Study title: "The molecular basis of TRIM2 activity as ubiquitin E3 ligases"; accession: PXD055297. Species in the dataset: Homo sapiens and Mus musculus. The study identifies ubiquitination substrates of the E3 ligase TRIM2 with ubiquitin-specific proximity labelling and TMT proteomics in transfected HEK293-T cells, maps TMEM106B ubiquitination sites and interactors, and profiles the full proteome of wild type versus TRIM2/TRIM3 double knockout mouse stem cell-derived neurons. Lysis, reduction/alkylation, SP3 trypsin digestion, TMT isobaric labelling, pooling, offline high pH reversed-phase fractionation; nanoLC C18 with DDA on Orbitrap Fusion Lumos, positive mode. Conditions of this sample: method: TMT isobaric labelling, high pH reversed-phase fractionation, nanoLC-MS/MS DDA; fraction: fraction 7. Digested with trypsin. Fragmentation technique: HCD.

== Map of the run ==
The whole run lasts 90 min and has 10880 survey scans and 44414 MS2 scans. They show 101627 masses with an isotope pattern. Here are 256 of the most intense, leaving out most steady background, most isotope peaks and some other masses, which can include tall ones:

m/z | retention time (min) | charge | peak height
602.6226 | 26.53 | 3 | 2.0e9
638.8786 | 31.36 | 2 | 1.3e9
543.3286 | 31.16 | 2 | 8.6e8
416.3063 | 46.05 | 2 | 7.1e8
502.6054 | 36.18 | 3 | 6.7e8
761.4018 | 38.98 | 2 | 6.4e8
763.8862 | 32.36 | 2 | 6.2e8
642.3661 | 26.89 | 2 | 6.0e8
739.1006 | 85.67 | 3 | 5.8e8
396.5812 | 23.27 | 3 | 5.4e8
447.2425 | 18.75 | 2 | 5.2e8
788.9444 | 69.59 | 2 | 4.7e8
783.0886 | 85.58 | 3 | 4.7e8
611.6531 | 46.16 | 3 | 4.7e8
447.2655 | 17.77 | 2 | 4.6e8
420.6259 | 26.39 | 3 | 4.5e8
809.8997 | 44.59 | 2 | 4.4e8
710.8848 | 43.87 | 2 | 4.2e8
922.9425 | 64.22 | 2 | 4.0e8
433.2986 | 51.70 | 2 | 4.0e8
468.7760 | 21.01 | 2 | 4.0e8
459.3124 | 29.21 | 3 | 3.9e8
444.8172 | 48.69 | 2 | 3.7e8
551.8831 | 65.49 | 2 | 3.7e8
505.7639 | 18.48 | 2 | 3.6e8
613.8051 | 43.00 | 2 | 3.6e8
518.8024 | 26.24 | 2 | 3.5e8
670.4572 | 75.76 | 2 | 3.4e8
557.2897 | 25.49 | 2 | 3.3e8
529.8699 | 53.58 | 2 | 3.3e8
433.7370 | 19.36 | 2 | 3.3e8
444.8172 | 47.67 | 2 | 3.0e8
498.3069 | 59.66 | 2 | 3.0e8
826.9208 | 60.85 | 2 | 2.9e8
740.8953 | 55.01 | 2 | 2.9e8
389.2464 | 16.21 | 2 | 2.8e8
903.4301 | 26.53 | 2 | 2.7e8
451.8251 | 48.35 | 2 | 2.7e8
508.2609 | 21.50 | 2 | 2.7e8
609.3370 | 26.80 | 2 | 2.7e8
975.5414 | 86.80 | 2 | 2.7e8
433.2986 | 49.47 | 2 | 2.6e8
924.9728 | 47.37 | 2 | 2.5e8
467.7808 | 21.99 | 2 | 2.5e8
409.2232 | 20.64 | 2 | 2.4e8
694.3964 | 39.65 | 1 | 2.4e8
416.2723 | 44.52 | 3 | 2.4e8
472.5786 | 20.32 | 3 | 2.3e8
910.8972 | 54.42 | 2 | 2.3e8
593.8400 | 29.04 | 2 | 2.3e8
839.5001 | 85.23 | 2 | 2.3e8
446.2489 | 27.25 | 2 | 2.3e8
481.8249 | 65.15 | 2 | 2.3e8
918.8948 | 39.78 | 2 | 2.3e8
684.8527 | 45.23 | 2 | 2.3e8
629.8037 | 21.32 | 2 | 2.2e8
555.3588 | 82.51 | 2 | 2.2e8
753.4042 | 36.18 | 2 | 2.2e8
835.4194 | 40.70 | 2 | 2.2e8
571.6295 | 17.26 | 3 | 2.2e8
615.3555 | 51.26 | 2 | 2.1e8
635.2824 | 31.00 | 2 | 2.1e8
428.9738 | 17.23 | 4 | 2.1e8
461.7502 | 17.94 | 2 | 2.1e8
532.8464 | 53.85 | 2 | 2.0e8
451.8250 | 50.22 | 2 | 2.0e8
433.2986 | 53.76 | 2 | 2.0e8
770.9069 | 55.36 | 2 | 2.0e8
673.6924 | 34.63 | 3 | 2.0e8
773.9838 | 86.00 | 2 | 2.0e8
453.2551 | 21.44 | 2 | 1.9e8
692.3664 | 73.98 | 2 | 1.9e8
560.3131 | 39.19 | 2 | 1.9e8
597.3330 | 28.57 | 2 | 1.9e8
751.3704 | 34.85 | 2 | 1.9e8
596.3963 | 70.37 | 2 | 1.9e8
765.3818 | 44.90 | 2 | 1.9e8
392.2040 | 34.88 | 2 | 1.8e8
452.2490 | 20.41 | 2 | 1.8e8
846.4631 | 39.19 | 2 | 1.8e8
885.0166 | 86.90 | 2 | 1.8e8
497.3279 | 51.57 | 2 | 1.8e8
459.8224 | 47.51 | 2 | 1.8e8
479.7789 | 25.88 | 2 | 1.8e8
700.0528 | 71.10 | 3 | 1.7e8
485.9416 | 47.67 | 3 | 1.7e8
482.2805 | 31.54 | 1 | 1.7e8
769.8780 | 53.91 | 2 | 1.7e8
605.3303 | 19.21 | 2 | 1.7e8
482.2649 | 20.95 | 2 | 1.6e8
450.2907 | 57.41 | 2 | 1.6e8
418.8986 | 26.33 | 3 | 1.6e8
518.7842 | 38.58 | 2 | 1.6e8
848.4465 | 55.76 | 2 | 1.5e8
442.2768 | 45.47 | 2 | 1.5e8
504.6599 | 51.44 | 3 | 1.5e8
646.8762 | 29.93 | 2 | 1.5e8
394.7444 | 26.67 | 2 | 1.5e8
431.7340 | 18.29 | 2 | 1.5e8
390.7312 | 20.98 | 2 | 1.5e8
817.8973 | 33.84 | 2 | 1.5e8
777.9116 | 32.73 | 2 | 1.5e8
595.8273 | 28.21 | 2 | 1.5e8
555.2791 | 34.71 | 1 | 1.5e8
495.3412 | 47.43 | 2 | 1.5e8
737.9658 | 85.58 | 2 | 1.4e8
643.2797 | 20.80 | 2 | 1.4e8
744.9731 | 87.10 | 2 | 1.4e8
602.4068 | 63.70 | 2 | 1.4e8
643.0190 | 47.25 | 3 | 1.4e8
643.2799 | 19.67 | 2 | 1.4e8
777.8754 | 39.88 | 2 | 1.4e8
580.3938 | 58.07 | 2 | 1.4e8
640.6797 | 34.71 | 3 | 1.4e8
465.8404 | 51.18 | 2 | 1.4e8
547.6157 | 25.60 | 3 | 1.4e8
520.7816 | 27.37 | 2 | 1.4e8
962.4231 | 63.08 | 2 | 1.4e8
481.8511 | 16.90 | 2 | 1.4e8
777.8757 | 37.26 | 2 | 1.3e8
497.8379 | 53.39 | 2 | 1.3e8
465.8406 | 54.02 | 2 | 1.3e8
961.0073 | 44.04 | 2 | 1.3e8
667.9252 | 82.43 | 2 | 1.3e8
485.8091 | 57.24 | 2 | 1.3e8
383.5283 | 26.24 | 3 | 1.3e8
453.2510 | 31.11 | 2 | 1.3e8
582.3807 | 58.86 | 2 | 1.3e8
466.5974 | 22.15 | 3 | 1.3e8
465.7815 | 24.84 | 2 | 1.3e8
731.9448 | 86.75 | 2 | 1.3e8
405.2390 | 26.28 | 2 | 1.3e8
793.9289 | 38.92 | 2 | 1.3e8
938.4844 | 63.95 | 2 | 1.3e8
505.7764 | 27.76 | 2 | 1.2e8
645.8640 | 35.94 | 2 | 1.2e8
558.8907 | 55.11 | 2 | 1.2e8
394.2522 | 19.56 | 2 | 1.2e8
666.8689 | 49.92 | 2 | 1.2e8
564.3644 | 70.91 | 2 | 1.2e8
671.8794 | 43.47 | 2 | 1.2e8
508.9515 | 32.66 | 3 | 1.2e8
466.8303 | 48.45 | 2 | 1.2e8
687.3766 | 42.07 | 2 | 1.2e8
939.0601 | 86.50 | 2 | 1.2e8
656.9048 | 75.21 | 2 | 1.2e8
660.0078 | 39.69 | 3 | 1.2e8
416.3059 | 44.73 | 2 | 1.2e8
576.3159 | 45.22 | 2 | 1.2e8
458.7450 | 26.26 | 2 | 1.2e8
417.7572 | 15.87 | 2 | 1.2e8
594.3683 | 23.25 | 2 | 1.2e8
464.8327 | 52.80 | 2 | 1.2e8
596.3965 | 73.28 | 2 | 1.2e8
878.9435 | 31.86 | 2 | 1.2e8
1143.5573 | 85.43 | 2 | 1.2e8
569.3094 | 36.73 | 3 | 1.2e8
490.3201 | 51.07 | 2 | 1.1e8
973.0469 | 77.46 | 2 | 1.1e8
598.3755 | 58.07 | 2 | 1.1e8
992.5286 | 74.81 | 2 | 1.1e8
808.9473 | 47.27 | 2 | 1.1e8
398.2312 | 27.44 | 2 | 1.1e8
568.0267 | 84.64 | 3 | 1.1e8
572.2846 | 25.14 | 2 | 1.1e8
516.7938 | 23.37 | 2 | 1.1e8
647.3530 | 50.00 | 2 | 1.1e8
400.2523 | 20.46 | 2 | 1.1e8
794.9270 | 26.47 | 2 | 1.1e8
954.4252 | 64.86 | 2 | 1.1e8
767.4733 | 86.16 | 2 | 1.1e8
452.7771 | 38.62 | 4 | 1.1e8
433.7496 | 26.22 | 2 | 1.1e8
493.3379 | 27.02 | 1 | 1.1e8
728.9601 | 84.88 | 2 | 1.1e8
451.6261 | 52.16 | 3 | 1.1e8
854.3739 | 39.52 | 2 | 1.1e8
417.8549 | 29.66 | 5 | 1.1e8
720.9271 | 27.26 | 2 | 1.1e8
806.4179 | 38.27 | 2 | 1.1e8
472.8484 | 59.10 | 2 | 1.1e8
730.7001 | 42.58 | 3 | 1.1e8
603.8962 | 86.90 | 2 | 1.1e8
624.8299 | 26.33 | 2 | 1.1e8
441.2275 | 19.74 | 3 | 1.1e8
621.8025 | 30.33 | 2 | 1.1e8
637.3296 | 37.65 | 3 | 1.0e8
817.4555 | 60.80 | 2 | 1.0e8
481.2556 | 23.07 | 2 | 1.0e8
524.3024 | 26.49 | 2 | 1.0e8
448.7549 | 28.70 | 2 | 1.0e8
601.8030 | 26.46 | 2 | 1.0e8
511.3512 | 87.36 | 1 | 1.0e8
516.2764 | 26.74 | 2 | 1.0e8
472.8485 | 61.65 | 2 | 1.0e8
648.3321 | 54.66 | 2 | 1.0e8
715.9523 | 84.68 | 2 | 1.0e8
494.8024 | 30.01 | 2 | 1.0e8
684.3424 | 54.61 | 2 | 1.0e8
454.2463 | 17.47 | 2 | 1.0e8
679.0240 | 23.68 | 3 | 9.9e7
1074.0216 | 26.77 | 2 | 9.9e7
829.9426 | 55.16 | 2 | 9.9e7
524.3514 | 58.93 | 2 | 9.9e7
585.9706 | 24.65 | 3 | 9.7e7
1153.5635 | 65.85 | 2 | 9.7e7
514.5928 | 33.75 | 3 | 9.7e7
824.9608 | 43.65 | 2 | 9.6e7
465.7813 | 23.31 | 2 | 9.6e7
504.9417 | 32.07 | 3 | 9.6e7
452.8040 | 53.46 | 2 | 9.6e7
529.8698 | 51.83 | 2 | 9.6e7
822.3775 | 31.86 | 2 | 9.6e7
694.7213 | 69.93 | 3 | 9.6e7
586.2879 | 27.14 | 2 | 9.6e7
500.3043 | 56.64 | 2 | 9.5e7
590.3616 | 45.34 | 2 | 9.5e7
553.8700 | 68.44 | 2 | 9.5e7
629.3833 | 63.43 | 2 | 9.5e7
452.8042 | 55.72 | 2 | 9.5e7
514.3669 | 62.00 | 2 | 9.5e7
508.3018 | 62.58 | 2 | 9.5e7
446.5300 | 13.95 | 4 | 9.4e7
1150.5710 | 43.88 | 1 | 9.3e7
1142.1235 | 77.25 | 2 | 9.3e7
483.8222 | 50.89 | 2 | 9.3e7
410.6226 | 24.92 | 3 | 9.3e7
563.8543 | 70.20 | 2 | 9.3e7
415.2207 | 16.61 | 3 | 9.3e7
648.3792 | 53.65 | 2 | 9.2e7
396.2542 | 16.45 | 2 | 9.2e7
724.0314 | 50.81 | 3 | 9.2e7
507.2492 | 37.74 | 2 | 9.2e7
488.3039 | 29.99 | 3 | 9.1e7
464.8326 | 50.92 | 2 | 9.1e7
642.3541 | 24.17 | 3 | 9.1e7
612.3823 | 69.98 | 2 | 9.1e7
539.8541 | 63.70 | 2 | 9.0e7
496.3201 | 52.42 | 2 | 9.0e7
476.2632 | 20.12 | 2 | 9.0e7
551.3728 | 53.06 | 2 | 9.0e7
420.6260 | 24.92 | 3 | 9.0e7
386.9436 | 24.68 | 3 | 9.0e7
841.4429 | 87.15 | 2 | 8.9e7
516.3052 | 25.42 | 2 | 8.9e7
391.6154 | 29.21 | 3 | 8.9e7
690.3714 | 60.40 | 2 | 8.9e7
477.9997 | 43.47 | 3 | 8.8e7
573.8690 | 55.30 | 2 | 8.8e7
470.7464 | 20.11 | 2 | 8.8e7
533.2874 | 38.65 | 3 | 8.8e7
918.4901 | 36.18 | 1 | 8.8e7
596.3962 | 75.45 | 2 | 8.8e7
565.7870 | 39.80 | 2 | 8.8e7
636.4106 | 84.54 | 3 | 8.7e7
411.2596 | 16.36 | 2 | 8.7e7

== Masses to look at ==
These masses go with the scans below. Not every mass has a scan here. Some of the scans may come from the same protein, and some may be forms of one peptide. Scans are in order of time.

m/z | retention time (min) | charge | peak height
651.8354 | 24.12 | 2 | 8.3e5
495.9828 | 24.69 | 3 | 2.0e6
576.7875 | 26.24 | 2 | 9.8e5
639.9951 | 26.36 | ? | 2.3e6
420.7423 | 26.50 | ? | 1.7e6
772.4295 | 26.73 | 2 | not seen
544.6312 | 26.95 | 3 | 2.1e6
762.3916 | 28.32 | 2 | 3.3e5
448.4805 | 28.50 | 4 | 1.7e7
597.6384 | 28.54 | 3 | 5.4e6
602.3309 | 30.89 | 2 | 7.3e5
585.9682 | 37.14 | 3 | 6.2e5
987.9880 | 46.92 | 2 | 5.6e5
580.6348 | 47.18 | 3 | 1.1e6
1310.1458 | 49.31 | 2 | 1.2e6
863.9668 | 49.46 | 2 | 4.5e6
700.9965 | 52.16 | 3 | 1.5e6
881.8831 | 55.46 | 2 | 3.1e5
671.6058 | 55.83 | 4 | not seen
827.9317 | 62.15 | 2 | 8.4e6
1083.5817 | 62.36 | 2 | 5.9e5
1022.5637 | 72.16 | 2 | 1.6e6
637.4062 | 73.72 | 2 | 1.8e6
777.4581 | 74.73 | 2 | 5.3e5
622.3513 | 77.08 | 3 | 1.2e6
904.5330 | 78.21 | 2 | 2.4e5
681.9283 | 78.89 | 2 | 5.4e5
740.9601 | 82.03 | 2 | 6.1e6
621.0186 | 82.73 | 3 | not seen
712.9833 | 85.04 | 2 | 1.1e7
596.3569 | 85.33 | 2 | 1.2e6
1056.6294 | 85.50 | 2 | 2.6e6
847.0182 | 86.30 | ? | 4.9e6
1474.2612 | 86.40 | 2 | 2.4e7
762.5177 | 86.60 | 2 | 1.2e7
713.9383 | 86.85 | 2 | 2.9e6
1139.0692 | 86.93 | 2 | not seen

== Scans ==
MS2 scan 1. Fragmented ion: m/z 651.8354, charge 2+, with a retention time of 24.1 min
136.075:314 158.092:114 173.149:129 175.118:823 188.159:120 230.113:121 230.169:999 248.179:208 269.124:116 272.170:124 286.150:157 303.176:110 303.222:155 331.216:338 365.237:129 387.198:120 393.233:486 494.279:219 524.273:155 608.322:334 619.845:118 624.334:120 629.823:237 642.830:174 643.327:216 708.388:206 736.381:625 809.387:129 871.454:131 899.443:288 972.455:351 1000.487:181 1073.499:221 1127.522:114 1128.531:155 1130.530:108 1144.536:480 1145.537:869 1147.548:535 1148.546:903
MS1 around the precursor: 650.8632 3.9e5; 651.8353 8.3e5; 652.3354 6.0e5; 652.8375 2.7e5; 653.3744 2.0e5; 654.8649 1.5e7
Sequence: (tmt)-TYNQYTQR (firm, 99%)
Annotation:
- intact tag, 230.17
- y1, 175.12
- b4, 736.38
- y7, 972.46
- b1, 331.22
- b3, 608.32
- Y immonium, 136.08
- b5, 899.44
- b2, 494.28
- prec-18^2 iso1, 643.33
- a4, 708.39
- b6, 1000.49
- prec-18^2, 642.83
- y2-17, 286.15
- a1, 303.22
- y6, 809.39
- int(TQ), 230.11
- y3-17, 387.20
- y1-17, 158.09
- y2, 303.18

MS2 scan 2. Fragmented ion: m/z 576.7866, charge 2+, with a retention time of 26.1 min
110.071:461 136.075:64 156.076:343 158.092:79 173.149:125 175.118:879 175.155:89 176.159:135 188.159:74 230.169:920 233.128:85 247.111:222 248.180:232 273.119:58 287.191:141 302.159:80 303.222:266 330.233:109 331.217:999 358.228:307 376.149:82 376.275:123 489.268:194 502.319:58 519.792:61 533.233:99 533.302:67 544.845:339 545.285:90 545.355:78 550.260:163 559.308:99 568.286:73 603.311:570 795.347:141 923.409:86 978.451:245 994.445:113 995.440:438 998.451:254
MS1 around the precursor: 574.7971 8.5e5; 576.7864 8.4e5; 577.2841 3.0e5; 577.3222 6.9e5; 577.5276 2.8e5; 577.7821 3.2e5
Sequence: (tmt)-QMNPYDR (good, 90%)
Annotation:
- intact tag, 230.17
- y1, 175.12
- b3, 603.31
- b1, 358.23
- b6, 978.45
- b2, 489.27
- y4, 550.26
- y6, 795.35
- a1, 330.23
- y4-17, 533.23
- int(PYD), 376.15
- y1-17, 158.09
- Y immonium, 136.08
- y2-17, 273.12

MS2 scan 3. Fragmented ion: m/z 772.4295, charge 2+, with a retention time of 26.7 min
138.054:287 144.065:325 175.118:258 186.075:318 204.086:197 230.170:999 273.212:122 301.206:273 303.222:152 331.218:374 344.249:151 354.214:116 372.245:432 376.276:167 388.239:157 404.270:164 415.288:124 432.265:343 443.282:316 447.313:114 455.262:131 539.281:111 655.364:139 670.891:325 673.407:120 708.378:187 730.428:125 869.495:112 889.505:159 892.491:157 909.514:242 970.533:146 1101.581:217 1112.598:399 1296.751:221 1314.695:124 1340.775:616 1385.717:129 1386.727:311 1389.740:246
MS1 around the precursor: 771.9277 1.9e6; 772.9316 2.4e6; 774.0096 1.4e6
Sequence: (tmt)-TTPPTAATPVR, carrying O-linked sugar of composition HexNAc1 (+203.079 Da) at an undetermined site (good, 90%)
Annotation:
- intact tag, 230.17
- Y0, 1340.78
- b1, 331.22
- b2, 432.27
- ox HexNAc fragment, 144.07
- Y0^2, 670.89
- ox HexNAc-H2O, 186.08
- ox HexNAc fragment, 138.05
- y1, 175.12
- y9, 909.51
- ox HexNAc, 204.09
- a2, 404.27
- y9-17, 892.49
- a1, 303.22
- b8, 970.53
- y9^2, 455.26
- y3-17, 354.21
- b7, 869.50
- int(PPTAAT), 539.28

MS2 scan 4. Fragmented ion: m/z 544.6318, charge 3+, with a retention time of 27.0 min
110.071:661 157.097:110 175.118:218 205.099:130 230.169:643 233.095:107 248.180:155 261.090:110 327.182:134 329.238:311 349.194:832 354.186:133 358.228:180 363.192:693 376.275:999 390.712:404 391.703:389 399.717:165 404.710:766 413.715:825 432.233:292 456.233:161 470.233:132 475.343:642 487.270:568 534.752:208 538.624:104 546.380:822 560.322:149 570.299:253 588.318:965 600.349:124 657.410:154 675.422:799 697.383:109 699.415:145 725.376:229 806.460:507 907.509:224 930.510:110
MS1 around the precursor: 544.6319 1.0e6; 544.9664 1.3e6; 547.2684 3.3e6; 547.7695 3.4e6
Sequence: (tmt)-QETHTMEAVK(tmt) (firm, 99%)
Annotation:
- y1, 376.28
- b3, 588.32
- b5^2, 413.72
- y3, 546.38
- y4, 675.42
- b5-18^2, 404.71
- b4^2, 363.19
- H immonium, 110.07
- intact tag, 230.17
- y2, 475.34
- b2, 487.27
- y5, 806.46
- b4, 725.38
- y6, 907.51
- b7-18^2, 534.75
- b1, 358.23
- y4-18, 657.41
- a3, 560.32
- b4-18^2, 354.19
- b6-18^2, 470.23
- int(TM-28), 205.10
- int(ME), 261.09
- a4, 697.38
- int(TM), 233.10
- prec-18^3, 538.62

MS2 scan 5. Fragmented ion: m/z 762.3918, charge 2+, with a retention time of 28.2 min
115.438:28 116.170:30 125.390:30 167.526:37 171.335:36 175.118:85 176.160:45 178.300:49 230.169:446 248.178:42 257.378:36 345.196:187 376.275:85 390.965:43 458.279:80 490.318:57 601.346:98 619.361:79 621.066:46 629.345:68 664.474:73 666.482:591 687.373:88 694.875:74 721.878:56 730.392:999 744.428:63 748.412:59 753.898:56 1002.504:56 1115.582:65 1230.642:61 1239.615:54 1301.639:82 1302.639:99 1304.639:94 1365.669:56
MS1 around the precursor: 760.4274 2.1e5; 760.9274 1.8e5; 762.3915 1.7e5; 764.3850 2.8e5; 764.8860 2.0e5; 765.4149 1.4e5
Sequence: (tmt)-DLGNM(ox)EENK(tmt) (firm, 99%)
Annotation:
- y4-18, 730.39
- intact tag, 230.17
- b1, 345.20
- y3-18, 601.35
- y1, 376.28
- b2, 458.28
- y3, 619.36
- b4, 629.35
- y8-64, 1115.58
- y2, 490.32
- y7-64, 1002.50

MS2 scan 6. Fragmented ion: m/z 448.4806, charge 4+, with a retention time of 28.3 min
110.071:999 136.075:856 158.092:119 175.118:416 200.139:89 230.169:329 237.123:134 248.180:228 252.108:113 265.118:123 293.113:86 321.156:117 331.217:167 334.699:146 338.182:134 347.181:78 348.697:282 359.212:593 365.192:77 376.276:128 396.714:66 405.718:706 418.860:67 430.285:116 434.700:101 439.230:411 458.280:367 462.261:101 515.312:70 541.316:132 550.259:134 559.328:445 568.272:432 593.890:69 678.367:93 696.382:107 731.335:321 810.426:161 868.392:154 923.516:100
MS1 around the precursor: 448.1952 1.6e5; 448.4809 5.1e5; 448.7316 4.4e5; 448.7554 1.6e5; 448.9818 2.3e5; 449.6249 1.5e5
Sequence: (tmt)-EVTHNIHYETYR (firm, 99%)
Annotation:
- H immonium, 110.07
- Y immonium, 136.08
- b5^2, 405.72
- b1, 359.21
- b3, 559.33
- y4, 568.27
- y1, 175.12
- y3, 439.23
- b2, 458.28
- intact tag, 230.17
- y5, 731.34
- b4^2, 348.70
- a1, 331.22
- b5, 810.43
- y6, 868.39
- y2, 338.18
- int(TY-28), 237.12
- y4-18, 550.26
- b3-18, 541.32
- int(TY), 265.12
- y1-17, 158.09
- y2-17, 321.16
- a2, 430.29
- int(HN), 252.11
- b4, 696.38
- y6^2, 434.70
- b6^2, 462.26
- b6, 923.52
- int(YE), 293.11
- int(HNI), 365.19
- b5-18^2, 396.71

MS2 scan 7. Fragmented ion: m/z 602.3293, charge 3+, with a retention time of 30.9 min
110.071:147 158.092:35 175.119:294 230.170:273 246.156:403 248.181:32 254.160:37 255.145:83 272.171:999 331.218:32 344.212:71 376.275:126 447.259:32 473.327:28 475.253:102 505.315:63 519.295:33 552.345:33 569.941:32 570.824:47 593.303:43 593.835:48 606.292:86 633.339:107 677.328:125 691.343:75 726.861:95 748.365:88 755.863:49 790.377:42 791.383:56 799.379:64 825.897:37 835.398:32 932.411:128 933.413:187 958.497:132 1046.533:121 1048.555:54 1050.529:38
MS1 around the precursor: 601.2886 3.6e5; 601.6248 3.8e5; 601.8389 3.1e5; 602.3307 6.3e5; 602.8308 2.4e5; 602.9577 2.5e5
Sequence: no confident match

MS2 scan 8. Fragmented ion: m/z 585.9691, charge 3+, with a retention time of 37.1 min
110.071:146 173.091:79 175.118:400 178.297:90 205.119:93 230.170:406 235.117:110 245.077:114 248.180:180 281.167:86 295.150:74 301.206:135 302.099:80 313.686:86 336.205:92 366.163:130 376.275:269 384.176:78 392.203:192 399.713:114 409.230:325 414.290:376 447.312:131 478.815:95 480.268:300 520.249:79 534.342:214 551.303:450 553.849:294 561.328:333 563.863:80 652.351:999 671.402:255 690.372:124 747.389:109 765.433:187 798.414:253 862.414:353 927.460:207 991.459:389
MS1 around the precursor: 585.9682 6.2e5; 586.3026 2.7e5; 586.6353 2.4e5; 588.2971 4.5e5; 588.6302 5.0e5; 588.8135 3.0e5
Sequence: (tmt)-ALM(ox)EGDEITAAPHR (firm, 99%)
Annotation:
- y6, 652.35
- y5, 551.30
- intact tag, 230.17
- y1, 175.12
- b7, 991.46
- b2, 414.29
- b6, 862.41
- b3, 561.33
- y3, 409.23
- y4, 480.27
- b6-64, 798.41
- b7-64, 927.46
- y3-17, 392.20
- y7, 765.43
- H immonium, 110.07
- b1, 301.21
- b4, 690.37
- int(DE), 245.08
- int(PH), 235.12
- b5, 747.39
- y3^2, 205.12
- int(EGD), 302.10
- int(TA), 173.09
- y2-17, 295.15

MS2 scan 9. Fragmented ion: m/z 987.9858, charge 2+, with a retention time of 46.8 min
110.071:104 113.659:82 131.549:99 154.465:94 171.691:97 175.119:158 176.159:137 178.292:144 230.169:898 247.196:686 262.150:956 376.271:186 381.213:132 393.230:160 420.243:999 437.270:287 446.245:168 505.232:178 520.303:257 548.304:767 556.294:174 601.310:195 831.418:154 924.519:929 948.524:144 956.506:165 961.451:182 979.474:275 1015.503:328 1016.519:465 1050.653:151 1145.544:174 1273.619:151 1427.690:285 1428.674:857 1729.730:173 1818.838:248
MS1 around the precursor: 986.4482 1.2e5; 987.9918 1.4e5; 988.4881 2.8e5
Sequence: (tmt)-W(kyn)QPGEEPAGSVVQDSR (good, 90%)
Annotation:
- b1, 420.24
- y2, 262.15
- intact tag, 230.17
- b2, 548.30
- y10, 1015.50
- y14, 1427.69
- prec-17^2, 979.47
- a2, 520.30
- y4, 505.23
- y1, 175.12
- b5, 831.42
- y12, 1273.62

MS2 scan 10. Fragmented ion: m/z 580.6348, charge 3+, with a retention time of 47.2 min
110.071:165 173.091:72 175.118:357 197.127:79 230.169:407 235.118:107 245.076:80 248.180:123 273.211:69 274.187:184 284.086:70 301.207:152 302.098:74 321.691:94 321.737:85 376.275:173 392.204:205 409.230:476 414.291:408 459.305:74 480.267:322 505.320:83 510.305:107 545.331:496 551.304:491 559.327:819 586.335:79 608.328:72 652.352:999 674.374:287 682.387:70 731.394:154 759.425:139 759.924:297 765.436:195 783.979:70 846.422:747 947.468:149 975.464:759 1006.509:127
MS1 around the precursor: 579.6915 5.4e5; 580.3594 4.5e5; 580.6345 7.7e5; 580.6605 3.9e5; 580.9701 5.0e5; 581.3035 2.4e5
Against scan 8, this peptide measures about 16.00 Da lighter. The peaks in common include that scan's b1, b2, y1, y3, y4, y5, y6 and y7. Moved by the same mass: that scan's b3 to 545.33, b4 to 674.37, b5 to 731.39, b6 to 846.42, b7 to 975.46.
Sequence: (tmt)-ALMEGDEITAAPHR (firm, 99%)
Annotation:
- y6, 652.35
- b7, 975.46
- b6, 846.42
- b3, 545.33
- y5, 551.30
- y3, 409.23
- b2, 414.29
- intact tag, 230.17
- y1, 175.12
- y4, 480.27
- b4, 674.37
- y3-17, 392.20
- y7, 765.44
- H immonium, 110.07
- b5, 731.39
- b1, 301.21
- a7, 947.47
- int(PH), 235.12
- int(DE), 245.08
- int(EGD), 302.10
- int(TA), 173.09
- int(EGD-18), 284.09
- a1, 273.21

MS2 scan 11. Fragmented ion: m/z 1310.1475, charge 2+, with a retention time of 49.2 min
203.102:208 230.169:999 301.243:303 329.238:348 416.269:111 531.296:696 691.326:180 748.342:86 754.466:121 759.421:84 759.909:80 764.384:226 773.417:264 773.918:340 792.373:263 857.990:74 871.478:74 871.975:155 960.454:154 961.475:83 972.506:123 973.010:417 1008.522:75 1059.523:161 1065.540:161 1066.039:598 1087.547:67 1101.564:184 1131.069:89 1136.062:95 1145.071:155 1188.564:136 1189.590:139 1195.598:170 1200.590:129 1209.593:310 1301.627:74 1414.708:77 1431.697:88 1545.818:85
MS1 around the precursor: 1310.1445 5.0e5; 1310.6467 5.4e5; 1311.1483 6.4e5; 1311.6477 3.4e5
Sequence: (tmt)-VSDC(cam)TPAVEK(tmt)PVSDADASEPS (firm, 99%)
Annotation:
- intact tag, 230.17
- b3, 531.30
- b1, 329.24
- b10^2 iso1, 773.92
- a1, 301.24
- b10^2, 773.42
- b5, 792.37
- y2, 203.10
- b4, 691.33
- b16^2, 1065.54
- b8, 1059.52
- b12^2 iso1, 871.98
- b7, 960.45
- b9, 1188.56
- b19-17^2, 1200.59
- b14^2, 972.51
- int(PAVEK(tmt)), 754.47
- b2, 416.27
- b18-17^2, 1136.06
- y12, 1431.70
- b10, 1545.82
- prec-17^2, 1301.63
- b12^2, 871.48

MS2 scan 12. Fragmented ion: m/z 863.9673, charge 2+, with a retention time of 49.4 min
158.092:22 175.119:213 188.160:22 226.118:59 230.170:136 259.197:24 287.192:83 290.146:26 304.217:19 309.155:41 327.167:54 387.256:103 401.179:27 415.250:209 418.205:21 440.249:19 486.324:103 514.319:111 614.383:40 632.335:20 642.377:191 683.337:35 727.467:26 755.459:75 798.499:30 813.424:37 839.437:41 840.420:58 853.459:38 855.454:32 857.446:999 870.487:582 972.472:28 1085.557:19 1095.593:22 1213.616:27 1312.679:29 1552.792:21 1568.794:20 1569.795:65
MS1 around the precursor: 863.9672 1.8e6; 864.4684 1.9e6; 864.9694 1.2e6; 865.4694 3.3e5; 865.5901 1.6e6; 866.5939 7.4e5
Sequence: (tmt)-GQVQLDPQTLQDR (firm, 99%)
Annotation:
- y7, 857.45
- b6, 870.49
- y1, 175.12
- b2, 415.25
- b4, 642.38
- intact tag, 230.17
- b3, 514.32
- a3, 486.32
- a2, 387.26
- b1, 287.19
- b5, 755.46
- int(PQ), 226.12
- y7-17, 840.42
- int(PQT), 327.17
- y7-18, 839.44
- int(PQT-18), 309.16
- a4, 614.38
- b6-17, 853.46
- int(PQTLQD), 683.34
- prec-17^2, 855.45
- y11, 1312.68
- y8, 972.47
- y3-17, 401.18
- y10, 1213.62
- y2, 290.15
- a5, 727.47
- a1, 259.20
- y1-17, 158.09
- b8, 1095.59
- y3, 418.21
- y5, 632.34
- int(PQTL), 440.25
- y9, 1085.56

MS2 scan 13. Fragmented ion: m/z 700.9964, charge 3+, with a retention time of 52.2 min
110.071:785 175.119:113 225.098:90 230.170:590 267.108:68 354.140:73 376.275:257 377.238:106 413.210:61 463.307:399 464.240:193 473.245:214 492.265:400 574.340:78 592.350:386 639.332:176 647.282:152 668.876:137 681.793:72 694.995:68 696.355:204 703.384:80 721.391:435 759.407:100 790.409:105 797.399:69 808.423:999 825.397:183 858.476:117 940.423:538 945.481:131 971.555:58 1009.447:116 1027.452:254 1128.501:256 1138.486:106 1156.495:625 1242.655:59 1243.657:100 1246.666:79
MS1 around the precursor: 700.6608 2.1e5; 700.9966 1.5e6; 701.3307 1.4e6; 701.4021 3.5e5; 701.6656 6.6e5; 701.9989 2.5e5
Sequence: (tmt)-FDFGEDSEHSEESK(tmt) (firm, 99%)
Annotation:
- y5, 808.42
- H immonium, 110.07
- b8, 1156.50
- intact tag, 230.17
- b6, 940.42
- y4, 721.39
- b2, 492.27
- y2, 463.31
- y3, 592.35
- y1, 376.28
- a8, 1128.50
- b7, 1027.45
- y6^2, 473.25
- b4, 696.36
- y6-18^2, 464.24
- b5, 825.40
- b3, 639.33
- b9^2, 647.28
- y6, 945.48
- b7-18, 1009.45
- b8-18, 1138.49
- b1, 377.24
- y5-18, 790.41
- int(HS), 225.10
- y4-18, 703.38
- y3-18, 574.34
- int(SEH), 354.14
- b10-18^2, 681.79
- a5, 797.40
- prec-18^3, 695.00
- int(EH), 267.11

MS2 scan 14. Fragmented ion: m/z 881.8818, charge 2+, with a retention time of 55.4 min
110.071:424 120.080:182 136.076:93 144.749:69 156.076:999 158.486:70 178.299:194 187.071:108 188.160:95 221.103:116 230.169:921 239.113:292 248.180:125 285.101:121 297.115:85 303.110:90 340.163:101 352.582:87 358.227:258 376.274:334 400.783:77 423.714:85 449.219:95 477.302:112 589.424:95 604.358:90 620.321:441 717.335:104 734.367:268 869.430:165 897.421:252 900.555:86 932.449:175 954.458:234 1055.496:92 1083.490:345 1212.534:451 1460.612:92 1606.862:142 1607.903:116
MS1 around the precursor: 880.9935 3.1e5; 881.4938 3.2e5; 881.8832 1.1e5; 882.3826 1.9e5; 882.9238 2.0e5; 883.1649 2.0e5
Sequence: (tmt)-QFDNYGEEFTM(ox)H (firm, 99%)
Annotation:
- y1, 156.08
- intact tag, 230.17
- b8, 1212.53
- b3, 620.32
- H immonium, 110.07
- b7, 1083.49
- y2-64, 239.11
- b4, 734.37
- b1, 358.23
- b5, 897.42
- b6, 954.46
- F immonium, 120.08
- a5, 869.43
- y2-18, 285.10
- a2, 477.30
- int(GE), 187.07
- b4-17, 717.34
- y3-64, 340.16
- Y immonium, 136.08
- a7, 1055.50
- y2, 303.11

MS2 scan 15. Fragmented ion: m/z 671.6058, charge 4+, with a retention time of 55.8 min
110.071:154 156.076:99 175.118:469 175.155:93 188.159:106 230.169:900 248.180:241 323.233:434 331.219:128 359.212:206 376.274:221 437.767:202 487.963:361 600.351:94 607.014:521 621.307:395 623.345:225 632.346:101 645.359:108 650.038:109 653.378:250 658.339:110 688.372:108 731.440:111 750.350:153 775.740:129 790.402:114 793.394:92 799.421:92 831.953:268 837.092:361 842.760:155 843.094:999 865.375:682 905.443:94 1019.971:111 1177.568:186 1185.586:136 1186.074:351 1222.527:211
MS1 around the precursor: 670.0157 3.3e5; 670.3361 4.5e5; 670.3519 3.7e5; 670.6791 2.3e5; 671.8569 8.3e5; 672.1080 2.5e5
Sequence: (tmt)-EFDEDLEDK(tmt)TENDK(tmt)IR (firm, 99%)
Annotation:
- intact tag, 230.17
- b5, 865.38
- y11^3, 607.01
- y1, 175.12
- y3^2, 323.23
- b3, 621.31
- b15^3, 837.09
- y8^3, 487.96
- b8, 1222.53
- b1, 359.21
- y5^2, 437.77
- b4, 750.35
- y15^3, 775.74
- a1, 331.22
- b9^2, 790.40
- y8^2, 731.44
- b13^2, 1019.97
- y12^3, 645.36
- y13^3, 688.37
- b11^2, 905.44

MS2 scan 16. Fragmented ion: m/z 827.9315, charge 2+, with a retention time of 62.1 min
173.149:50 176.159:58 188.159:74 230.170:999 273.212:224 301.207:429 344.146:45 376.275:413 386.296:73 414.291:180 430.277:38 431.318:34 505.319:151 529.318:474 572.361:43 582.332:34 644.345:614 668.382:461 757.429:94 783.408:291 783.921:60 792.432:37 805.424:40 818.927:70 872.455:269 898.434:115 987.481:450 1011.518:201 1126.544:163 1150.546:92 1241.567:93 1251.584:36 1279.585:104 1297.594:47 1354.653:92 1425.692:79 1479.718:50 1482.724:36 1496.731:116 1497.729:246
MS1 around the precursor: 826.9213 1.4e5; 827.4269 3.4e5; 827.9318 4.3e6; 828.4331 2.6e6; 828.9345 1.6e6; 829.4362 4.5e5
Sequence: (tmt)-ALDDLDDYEK(tmt) (firm, 99%)
Annotation:
- intact tag, 230.17
- b4, 644.35
- b3, 529.32
- y3, 668.38
- b7, 987.48
- b1, 301.21
- y1, 376.28
- y4, 783.41
- b6, 872.46
- a1, 273.21
- y6, 1011.52
- b2, 414.29
- y7, 1126.54
- y2, 505.32
- y5, 898.43
- b9, 1279.59
- b5, 757.43
- y8, 1241.57
- b8, 1150.55
- y9, 1354.65
- a2, 386.30
- prec-18^2, 818.93
- int(LDD), 344.15

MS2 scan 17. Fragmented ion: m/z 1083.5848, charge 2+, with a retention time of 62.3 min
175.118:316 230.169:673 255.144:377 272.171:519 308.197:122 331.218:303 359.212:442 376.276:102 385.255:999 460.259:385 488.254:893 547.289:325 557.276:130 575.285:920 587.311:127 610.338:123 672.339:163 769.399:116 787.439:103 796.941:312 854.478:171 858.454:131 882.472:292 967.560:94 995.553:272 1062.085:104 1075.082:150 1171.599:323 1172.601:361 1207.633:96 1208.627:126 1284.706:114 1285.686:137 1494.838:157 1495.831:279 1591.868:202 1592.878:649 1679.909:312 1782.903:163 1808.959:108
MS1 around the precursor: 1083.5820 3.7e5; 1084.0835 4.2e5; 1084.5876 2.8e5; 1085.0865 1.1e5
Sequence: (tmt)-EESPPLIGQQATVSDIPR (firm, 99%)
Annotation:
- y3, 385.26
- b3, 575.29
- b2, 488.25
- intact tag, 230.17
- y2, 272.17
- b1, 359.21
- a2, 460.26
- y2-17, 255.14
- y11 iso1, 1172.60
- a3, 547.29
- y11, 1171.60
- y1, 175.12
- a1, 331.22
- b6, 882.47
- y14 iso1, 1495.83
- b7, 995.55
- y15, 1591.87
- a6, 854.48
- b4, 672.34
- y14, 1494.84
- prec-17^2, 1075.08
- y8, 858.45
- b3-18, 557.28
- y5, 587.31
- int(PPL), 308.20
- b5, 769.40
- y12, 1284.71
- y7, 787.44
- a7, 967.56

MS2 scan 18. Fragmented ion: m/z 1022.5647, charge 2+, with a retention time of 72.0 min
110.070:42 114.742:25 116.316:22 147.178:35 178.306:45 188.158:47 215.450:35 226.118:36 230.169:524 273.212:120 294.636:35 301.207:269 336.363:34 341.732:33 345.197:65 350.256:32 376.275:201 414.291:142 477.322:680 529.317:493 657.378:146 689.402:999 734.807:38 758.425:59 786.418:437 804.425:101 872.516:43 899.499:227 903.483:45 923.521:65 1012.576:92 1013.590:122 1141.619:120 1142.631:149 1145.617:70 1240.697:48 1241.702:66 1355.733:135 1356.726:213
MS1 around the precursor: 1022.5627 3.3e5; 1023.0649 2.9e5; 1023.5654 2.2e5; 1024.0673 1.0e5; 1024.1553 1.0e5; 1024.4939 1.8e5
Sequence: (tmt)-ALDQEIIEVDPDTK(tmt) (firm, 99%)
Annotation:
- y4, 689.40
- y2, 477.32
- intact tag, 230.17
- b3, 529.32
- b5, 786.42
- b1, 301.21
- b6, 899.50
- b10 iso1, 1356.73
- y1, 376.28
- b8 iso1, 1142.63
- b4, 657.38
- b2, 414.29
- b10, 1355.73
- a1, 273.21
- b8, 1141.62
- y5, 804.43
- b7, 1012.58
- y8, 1145.62
- b9 iso1, 1241.70
- a5, 758.43
- b9, 1240.70

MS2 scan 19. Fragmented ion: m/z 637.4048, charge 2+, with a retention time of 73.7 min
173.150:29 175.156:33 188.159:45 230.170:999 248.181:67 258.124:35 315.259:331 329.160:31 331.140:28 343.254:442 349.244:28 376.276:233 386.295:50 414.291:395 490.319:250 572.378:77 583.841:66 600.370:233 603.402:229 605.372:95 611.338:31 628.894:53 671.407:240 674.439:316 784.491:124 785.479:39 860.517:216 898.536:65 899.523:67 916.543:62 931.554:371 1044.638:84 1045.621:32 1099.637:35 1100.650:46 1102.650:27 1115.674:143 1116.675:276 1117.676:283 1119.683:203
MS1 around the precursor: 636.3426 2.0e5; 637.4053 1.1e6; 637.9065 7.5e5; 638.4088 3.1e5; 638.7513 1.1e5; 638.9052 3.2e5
Sequence: (tmt)-IAWALNK(tmt) (firm, 99%)
Annotation:
- intact tag, 230.17
- b1, 343.25
- b2, 414.29
- y6, 931.55
- a1, 315.26
- y4, 674.44
- y2, 490.32
- b4, 671.41
- b3, 600.37
- y1, 376.28
- y3, 603.40
- y5, 860.52
- b5, 784.49
- a3, 572.38
- b6, 898.54
- prec-17^2, 628.89
- a2, 386.30
- int(AW), 258.12
- int(AWA), 329.16

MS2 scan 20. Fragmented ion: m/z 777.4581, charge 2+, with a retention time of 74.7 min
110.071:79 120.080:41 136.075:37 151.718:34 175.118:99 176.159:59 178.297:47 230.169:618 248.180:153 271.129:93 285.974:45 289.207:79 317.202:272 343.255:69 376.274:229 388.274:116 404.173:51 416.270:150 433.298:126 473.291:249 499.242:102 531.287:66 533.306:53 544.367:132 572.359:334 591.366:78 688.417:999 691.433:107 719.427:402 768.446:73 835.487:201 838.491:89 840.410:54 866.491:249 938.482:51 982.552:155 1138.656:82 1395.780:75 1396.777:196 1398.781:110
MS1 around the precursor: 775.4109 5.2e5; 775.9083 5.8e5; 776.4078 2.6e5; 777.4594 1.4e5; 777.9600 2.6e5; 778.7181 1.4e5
Sequence: (tmt)-SVGVFFPGTGK(tmt) (firm, 99%)
Annotation:
- y5, 688.42
- intact tag, 230.17
- b5, 719.43
- b4, 572.36
- b1, 317.20
- b3, 473.29
- b6, 866.49
- y1, 376.27
- y6, 835.49
- y7, 982.55
- b2, 416.27
- a4, 544.37
- y2, 433.30
- a2, 388.27
- a5, 691.43
- a1, 289.21
- y4, 591.37
- prec-18^2, 768.45
- F immonium, 120.08

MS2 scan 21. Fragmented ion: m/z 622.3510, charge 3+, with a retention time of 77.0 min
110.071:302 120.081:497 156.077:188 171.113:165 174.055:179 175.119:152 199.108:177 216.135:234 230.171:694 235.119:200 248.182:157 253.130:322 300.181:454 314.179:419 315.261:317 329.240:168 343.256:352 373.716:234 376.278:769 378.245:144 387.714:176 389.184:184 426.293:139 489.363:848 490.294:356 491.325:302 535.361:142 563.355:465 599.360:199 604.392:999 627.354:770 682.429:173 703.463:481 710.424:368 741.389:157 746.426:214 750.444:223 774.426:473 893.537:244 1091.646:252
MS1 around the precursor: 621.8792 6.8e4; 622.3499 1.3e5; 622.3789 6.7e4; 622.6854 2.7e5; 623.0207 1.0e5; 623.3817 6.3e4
Sequence: (tmt)-IM(ox)HFPTW(kyn)VDLK(tmt) (good, 90%)
Annotation:
- y3, 604.39
- y2, 489.36
- b3, 627.35
- y1, 376.28
- intact tag, 230.17
- F immonium, 120.08
- y4, 703.46
- b4, 774.43
- b3-64, 563.36
- b3^2, 314.18
- b4-64, 710.42
- b2, 490.29
- b1, 343.26
- a1, 315.26
- H immonium, 110.07
- y7, 1091.65
- y5, 893.54
- a4, 746.43
- a3, 599.36
- int(PTW(kyn)), 389.18
- int(PT), 199.11
- b4^2, 387.71
- int(PT-28), 171.11
- b2-64, 426.29

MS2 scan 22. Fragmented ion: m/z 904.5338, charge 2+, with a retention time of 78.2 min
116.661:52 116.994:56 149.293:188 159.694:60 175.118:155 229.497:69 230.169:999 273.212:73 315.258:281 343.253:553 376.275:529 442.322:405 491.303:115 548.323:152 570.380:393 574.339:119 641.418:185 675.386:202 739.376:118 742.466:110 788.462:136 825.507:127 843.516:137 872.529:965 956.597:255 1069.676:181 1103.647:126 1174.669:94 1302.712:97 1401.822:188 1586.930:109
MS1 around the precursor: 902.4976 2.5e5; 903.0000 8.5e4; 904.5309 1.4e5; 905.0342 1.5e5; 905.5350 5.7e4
Sequence: (tmt)-IVQATTLLTM(ox)DK(tmt) (firm, 99%)
Annotation:
- intact tag, 230.17
- prec-64^2, 872.53
- b1, 343.25
- y1, 376.28
- b2, 442.32
- b3, 570.38
- a1, 315.26
- b7, 956.60
- y4-64, 675.39
- y11-64, 1401.82
- b4, 641.42
- b8, 1069.68
- b6, 843.52
- b6-18, 825.51
- y8-64, 1103.65
- y3-64, 574.34
- y2, 491.30
- b5, 742.47

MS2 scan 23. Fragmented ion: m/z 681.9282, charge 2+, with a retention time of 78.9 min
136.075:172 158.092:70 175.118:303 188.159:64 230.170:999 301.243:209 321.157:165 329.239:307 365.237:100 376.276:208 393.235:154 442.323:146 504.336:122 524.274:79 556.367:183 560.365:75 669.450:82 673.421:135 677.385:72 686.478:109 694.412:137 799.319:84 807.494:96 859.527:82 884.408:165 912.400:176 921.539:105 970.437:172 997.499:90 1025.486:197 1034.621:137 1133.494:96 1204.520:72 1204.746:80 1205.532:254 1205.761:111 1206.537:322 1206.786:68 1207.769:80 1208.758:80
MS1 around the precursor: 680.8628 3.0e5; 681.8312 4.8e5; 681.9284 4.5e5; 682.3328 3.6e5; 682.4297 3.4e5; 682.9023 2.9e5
Sequence: (tmt)-VLNLW(kyn)QK(tmt) (good, 90%)
Annotation:
- intact tag, 230.17
- b1, 329.24
- a1, 301.24
- y1, 376.28
- b3, 556.37
- b2, 442.32
- y3, 694.41
- y6, 1034.62
- prec-17^2, 673.42
- y2, 504.34
- y5, 921.54
- y4, 807.49
- b4, 669.45
- b5, 859.53
- y3-17, 677.39

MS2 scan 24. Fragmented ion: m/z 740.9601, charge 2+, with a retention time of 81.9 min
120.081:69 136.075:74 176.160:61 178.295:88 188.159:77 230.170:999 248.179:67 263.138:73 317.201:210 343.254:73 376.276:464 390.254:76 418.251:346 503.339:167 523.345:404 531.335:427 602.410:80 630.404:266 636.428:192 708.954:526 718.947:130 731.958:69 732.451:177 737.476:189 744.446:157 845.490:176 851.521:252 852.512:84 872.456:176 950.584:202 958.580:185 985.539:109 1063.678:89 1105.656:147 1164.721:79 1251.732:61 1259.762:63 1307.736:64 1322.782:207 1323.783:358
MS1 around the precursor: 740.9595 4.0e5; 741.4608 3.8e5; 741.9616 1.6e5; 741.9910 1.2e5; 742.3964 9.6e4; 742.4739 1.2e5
Sequence: (tmt)-STLVNTLFK(tmt) (firm, 99%)
Annotation:
- intact tag, 230.17
- y1, 376.28
- b3, 531.34
- y2, 523.35
- b2, 418.25
- b4, 630.40
- y5, 851.52
- b1, 317.20
- y6, 950.58
- y3, 636.43
- y4, 737.48
- b7, 958.58
- prec-17^2, 732.45
- b6, 845.49
- a3, 503.34
- b5, 744.45
- b8, 1105.66
- y7, 1063.68
- a4, 602.41
- y8, 1164.72
- a2, 390.25
- F immonium, 120.08
- prec-18^2, 731.96

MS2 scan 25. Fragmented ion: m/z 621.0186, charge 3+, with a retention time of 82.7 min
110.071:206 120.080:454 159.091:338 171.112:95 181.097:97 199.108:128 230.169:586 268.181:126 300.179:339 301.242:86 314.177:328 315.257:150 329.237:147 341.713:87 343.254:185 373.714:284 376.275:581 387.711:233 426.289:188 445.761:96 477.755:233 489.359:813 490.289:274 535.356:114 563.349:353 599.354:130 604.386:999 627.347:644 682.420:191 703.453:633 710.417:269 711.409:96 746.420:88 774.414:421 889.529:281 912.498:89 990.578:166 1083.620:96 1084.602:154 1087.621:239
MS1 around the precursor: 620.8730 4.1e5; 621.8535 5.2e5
Compared with scan 21, this peptide measures about 4.00 Da lighter. Recurring here: scan 21's b3, b3^2, b4, b4^2, y1, y2, y3 and y4. Shifted by that mass: that scan's y5 to 889.53.
Sequence: (tmt)-IM(ox)HFPTWVDLK(tmt) (firm, 99%)
Annotation:
- y3, 604.39
- y2, 489.36
- b3, 627.35
- y4, 703.45
- intact tag, 230.17
- y1, 376.28
- F immonium, 120.08
- b4, 774.41
- b3-64, 563.35
- W immonium, 159.09
- b3^2, 314.18
- y5, 889.53
- b2, 490.29
- b4-64, 710.42
- b6-18^2, 477.76
- b4^2, 387.71
- H immonium, 110.07
- b2-64, 426.29
- b1, 343.25
- y6, 990.58
- a1, 315.26
- a3, 599.35
- int(PT), 199.11
- int(PT-18), 181.10
- int(PT-28), 171.11
- a4, 746.42

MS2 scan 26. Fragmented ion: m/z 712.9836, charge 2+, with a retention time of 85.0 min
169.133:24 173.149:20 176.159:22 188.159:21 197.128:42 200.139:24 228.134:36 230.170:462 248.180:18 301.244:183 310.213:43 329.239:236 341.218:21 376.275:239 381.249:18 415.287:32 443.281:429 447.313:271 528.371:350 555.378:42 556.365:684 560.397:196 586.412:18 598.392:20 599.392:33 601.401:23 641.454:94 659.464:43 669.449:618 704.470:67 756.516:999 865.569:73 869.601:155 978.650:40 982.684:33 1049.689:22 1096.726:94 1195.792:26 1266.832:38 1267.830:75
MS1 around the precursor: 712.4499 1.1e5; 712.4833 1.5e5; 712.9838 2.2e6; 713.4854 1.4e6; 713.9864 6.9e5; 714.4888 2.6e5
Sequence: (tmt)-VNIIPVIAK(tmt) (firm, 99%)
Annotation:
- y5, 756.52
- b3, 556.37
- b4, 669.45
- intact tag, 230.17
- b2, 443.28
- a3, 528.37
- y2, 447.31
- y1, 376.28
- b1, 329.24
- y3, 560.40
- a1, 301.24
- y6, 869.60
- y4-18, 641.45
- y8, 1096.73
- b6, 865.57
- prec-17^2, 704.47
- int(IPV), 310.21
- y4, 659.46
- int(PV), 197.13
- b7, 978.65
- int(NI), 228.13
- y7, 982.68
- a2, 415.29
- int(NI-28), 200.14
- int(PV-28), 169.13
- b8, 1049.69
- int(NII), 341.22
- int(PVIA), 381.25

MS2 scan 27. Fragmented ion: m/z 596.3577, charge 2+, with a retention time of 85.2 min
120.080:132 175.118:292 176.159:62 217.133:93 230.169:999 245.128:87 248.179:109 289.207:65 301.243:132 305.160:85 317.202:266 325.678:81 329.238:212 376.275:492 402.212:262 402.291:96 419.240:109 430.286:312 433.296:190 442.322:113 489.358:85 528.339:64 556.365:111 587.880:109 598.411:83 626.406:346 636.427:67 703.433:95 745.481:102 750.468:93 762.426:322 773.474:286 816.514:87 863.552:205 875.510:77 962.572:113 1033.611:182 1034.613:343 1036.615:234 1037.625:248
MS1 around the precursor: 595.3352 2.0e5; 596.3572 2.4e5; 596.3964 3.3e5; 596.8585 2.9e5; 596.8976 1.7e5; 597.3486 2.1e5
Sequence: (tmt)-SLPVFPFR (firm, 98%)
Annotation:
- intact tag, 230.17
- b4, 626.41
- y6, 762.43
- b2, 430.29
- y1, 175.12
- b5, 773.47
- b1, 317.20
- y3-17, 402.21
- F immonium, 120.08
- y3, 419.24
- a5, 745.48
- a2, 402.29
- y2-17, 305.16
- a4, 598.41
- y7, 875.51
- a1, 289.21

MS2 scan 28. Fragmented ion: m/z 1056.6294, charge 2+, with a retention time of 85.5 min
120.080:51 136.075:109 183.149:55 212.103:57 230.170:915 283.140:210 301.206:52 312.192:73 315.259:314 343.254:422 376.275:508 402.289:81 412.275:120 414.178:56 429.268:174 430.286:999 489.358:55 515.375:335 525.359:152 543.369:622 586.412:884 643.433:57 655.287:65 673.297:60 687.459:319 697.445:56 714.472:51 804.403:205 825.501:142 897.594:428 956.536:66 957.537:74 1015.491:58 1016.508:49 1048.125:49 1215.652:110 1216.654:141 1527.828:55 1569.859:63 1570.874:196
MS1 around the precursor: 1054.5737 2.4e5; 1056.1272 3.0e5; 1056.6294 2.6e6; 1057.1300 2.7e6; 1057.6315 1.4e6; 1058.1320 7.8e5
Sequence: (tmt)-ISLPGQMTGTPITPLK(tmt) (firm, 99%)
Annotation:
- b2, 430.29
- intact tag, 230.17
- y3, 586.41
- b3, 543.37
- y1, 376.28
- y6, 897.59
- b1, 343.25
- a3, 515.38
- y4, 687.46
- a1, 315.26
- int(PGQ), 283.14
- b3-18, 525.36
- b6, 825.50
- b10 iso1, 1216.65
- b2-18, 412.28
- b10, 1215.65
- a2, 402.29
- b7 iso1, 957.54
- int(TPI), 312.19
- b7, 956.54
- int(PGQM), 414.18
- b5, 697.45
- y2, 489.36

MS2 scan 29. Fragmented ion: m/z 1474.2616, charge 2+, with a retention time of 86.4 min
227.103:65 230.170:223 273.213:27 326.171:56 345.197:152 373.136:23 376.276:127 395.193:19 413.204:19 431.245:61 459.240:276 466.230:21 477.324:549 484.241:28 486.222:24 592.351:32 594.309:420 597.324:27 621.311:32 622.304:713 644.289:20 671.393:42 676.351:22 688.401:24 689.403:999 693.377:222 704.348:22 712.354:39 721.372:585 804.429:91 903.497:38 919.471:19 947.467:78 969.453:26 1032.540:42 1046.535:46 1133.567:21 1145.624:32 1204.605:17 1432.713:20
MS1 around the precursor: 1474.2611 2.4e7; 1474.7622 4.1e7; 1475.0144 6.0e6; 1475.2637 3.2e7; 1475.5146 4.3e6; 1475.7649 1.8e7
Relative to scan 18, this peptide measures about 903.39 Da heavier. Shared peaks include scan 18's y1, y2, y4, y5 and y8. Shifted by that mass: scan 18's b1 to 1204.61 (b9 here), b3 to 1432.71 (b11 here).
Sequence: (tmt)-DNYVPEVSALDQEIIEVDPDTK(tmt) (firm, 99%)
Annotation:
- y4, 689.40
- b3, 622.30
- b4, 721.37
- y2, 477.32
- a3, 594.31
- b2, 459.24
- intact tag, 230.17
- a4, 693.38
- b1, 345.20
- y1, 376.28
- y5, 804.43
- b6, 947.47
- int(PE), 227.10
- a2, 431.25
- int(VPE), 326.17
- b7, 1046.54
- y4-18, 671.39
- y7, 1032.54
- y6, 903.50
- y8, 1145.62
- y3, 592.35
- int(PEVSA), 484.24
- int(PEVSAL), 597.32
- int(LDQE), 486.22
- int(DQE), 373.14
- b4-17, 704.35
- b8, 1133.57
- b11, 1432.71
- a6, 919.47
- int(PEVS), 413.20
- b9, 1204.61

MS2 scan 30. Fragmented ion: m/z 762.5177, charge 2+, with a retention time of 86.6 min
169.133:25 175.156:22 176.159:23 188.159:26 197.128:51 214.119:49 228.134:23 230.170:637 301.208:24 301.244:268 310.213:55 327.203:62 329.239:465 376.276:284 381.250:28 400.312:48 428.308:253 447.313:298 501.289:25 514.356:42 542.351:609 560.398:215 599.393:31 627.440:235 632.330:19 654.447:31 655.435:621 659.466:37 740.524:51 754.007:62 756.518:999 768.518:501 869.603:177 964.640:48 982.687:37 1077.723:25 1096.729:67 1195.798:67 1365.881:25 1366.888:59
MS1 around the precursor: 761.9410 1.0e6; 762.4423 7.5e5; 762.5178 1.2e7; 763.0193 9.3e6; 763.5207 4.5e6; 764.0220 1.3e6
Against scan 26, the neutral mass is about 99.07 Da heavier. Shared peaks include that scan's y1, y2, y3, y4, y5, y6, y7 and y8. Shifted by that mass: that scan's b2 to 542.35 (b3 here), b3 to 655.44 (b4 here), b4 to 768.52 (b5 here), b6 to 964.64 (b7 here), b7 to 1077.72 (b8 here).
Sequence: (tmt)-VVNIIPVIAK(tmt) (firm, 99%)
Annotation:
- y5, 756.52
- intact tag, 230.17
- b4, 655.44
- b3, 542.35
- b5, 768.52
- b1, 329.24
- y2, 447.31
- y1, 376.28
- a1, 301.24
- b2, 428.31
- a4, 627.44
- y3, 560.40
- y6, 869.60
- y9, 1195.80
- y8, 1096.73
- int(VNI), 327.20
- prec-17^2, 754.01
- int(IPV), 310.21
- int(PV), 197.13
- a5, 740.52
- int(VN), 214.12
- b7, 964.64
- a2, 400.31
- a3, 514.36
- y7, 982.69
- y4, 659.47
- int(PVIA), 381.25
- b8, 1077.72
- int(PV-28), 169.13
- int(NI), 228.13

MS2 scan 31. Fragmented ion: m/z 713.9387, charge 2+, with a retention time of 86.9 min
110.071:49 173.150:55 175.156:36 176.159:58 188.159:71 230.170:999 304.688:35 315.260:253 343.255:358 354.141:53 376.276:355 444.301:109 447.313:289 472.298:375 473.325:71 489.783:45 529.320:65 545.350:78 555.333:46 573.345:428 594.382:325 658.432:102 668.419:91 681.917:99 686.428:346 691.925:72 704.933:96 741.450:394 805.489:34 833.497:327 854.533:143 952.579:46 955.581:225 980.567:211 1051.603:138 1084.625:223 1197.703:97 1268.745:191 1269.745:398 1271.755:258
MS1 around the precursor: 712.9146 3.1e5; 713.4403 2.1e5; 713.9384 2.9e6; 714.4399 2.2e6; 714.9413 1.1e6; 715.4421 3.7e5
Sequence: (tmt)-LETIFFAK(tmt) (firm, 99%)
Annotation:
- intact tag, 230.17
- b3, 573.35
- y4, 741.45
- b2, 472.30
- b1, 343.26
- y1, 376.28
- b4, 686.43
- b5, 833.50
- y3, 594.38
- y2, 447.31
- a1, 315.26
- y6, 955.58
- y7, 1084.63
- b6, 980.57
- y5, 854.53
- b7, 1051.60
- a2, 444.30
- a4, 658.43
- prec-18^2, 704.93
- b4-18, 668.42
- a3, 545.35
- b3-18, 555.33

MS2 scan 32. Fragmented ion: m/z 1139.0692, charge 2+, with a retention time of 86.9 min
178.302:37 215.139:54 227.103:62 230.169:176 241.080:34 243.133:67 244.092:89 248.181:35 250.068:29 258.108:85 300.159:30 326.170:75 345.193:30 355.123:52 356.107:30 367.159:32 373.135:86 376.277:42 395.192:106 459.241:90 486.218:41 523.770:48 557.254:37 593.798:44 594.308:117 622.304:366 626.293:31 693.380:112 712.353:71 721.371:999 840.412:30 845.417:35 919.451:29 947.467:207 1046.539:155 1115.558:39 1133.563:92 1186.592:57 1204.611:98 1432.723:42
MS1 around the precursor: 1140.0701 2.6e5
Compared with scan 29, the neutral mass is about 670.38 Da lighter. Shared peaks include scan 29's b2, b3, b4, b6, b7, b8, b9 and b11.
Sequence: (tmt)-DNYVPEVSALDQEIIEVD (firm, 99%)
Annotation:
- b4, 721.37
- b3, 622.30
- b6, 947.47
- intact tag, 230.17
- b7, 1046.54
- a3, 594.31
- a4, 693.38
- b9, 1204.61
- b8, 1133.56
- b2, 459.24
- int(DQ), 244.09
- int(DQE), 373.14
- int(QE), 258.11
- int(VPE), 326.17
- int(EI), 243.13
- int(PE), 227.10
- b9-18, 1186.59
- int(EI-28), 215.14
- int(DQE-18), 355.12
- b11, 1432.72
- int(LDQE), 486.22
- b8-18, 1115.56
- y7, 845.42
- b1, 345.19

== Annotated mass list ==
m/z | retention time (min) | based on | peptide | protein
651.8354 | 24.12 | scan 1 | (tmt)-TYNQYTQR | Fn1
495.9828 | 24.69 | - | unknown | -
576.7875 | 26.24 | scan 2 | (tmt)-QMNPYDR | Ddx1
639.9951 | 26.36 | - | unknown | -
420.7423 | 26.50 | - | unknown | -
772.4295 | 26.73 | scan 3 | (tmt)-TTPPTAATPVR and O-linked sugar of composition HexNAc1 (+203.079 Da), position not fixed by the fragments | Fn1
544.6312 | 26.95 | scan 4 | (tmt)-QETHTMEAVK(tmt) | Fars2
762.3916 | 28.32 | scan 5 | (tmt)-DLGNM(ox)EENK(tmt) | Alcam
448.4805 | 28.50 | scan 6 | (tmt)-EVTHNIHYETYR | Septin3
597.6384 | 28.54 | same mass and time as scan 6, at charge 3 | (tmt)-EVTHNIHYETYR | Septin3
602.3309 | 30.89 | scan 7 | unknown | -
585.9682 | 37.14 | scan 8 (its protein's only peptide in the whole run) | (tmt)-ALM(ox)EGDEITAAPHR | Cfap410 (rests on one peptide)
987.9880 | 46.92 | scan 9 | (tmt)-W(kyn)QPGEEPAGSVVQDSR | Uchl5
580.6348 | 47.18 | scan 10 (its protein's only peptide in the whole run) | (tmt)-ALMEGDEITAAPHR | Cfap410 (rests on one peptide)
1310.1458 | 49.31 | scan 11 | (tmt)-VSDC(cam)TPAVEK(tmt)PVSDADASEPS | Gorasp2
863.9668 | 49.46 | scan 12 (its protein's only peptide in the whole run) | (tmt)-GQVQLDPQTLQDR | Bcr (rests on one peptide)
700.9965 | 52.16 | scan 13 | (tmt)-FDFGEDSEHSEESK(tmt) | Scaf8
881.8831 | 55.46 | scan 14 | (tmt)-QFDNYGEEFTM(ox)H | Ddx1
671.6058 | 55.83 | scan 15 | (tmt)-EFDEDLEDK(tmt)TENDK(tmt)IR | Septin3
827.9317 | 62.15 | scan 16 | (tmt)-ALDDLDDYEK(tmt) | Ttll12
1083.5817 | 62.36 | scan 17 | (tmt)-EESPPLIGQQATVSDIPR | Fn1
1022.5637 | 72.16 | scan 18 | (tmt)-ALDQEIIEVDPDTK(tmt) | Rps17
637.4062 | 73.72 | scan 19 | (tmt)-IAWALNK(tmt) | Scaf8 (or a close relative)
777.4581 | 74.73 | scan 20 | (tmt)-SVGVFFPGTGK(tmt) | Hspa13
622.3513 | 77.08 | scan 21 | (tmt)-IM(ox)HFPTW(kyn)VDLK(tmt) | Ddx1
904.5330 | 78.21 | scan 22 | (tmt)-IVQATTLLTM(ox)DK(tmt) | Afdn
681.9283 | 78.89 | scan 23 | (tmt)-VLNLW(kyn)QK(tmt) | Scaf8 (or a close relative)
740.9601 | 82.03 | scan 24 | (tmt)-STLVNTLFK(tmt) | Septin3
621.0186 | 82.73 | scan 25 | (tmt)-IM(ox)HFPTWVDLK(tmt) | Ddx1
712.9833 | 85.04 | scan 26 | (tmt)-VNIIPVIAK(tmt) | Septin3 (or a close relative)
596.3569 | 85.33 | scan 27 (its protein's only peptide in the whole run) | (tmt)-SLPVFPFR | DHX16 (rests on one peptide)
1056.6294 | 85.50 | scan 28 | (tmt)-ISLPGQMTGTPITPLK(tmt) | Gorasp2
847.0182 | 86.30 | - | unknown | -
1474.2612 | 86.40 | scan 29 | (tmt)-DNYVPEVSALDQEIIEVDPDTK(tmt) | Rps17
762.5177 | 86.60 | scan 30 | (tmt)-VVNIIPVIAK(tmt) | Septin3
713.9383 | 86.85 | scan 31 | (tmt)-LETIFFAK(tmt) | Uchl5
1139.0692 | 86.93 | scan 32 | (tmt)-DNYVPEVSALDQEIIEVD | Rps17

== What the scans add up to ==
- Scans 1, 3 and 17: 3 peptides of Fibronectin (Fn1, P11276). These scans cover residues 1525-1542, 2150-2160 and 2440-2447 of its 2477 residues.
- Scans 2, 14, 21 and 25: 3 peptides of ATP-dependent RNA helicase DDX1 (Ddx1, Q91VR5). These scans cover residues 92-98, 178-189 and 422-432 of its 740 residues.
- Scans 6, 15, 24, 26 and 30: 5 peptides of Neuronal-specific septin-3 (Septin3, Q9Z1S5). These scans cover residues 75-83, 199-208, 240-255 and 314-325 of its 350 residues. 1 of the peptides could also come from a close relative.
- Scans 9 and 31: 2 peptides of Ubiquitin carboxyl-terminal hydrolase isozyme L5 (Uchl5, Q9WUP7). These scans cover residues 58-81 of its 329 residues.
- Scans 11 and 28: 2 peptides of Golgi reassembly-stacking protein 2 (Gorasp2, Q99JX3). These scans cover residues 213-228 and 431-451 of its 451 residues.
- Scans 13, 19 and 23: 3 peptides of SR-related and CTD-associated factor 8 (Scaf8, Q6DID3). These scans cover residues 113-119, 267-280 and 546-552 of its 1268 residues. 2 of the peptides could also come from a close relative.
- Scans 18, 29 and 32: 3 peptides of Small ribosomal subunit protein eS17 (Rps17, P63276). These scans cover residues 82-103 of its 135 residues.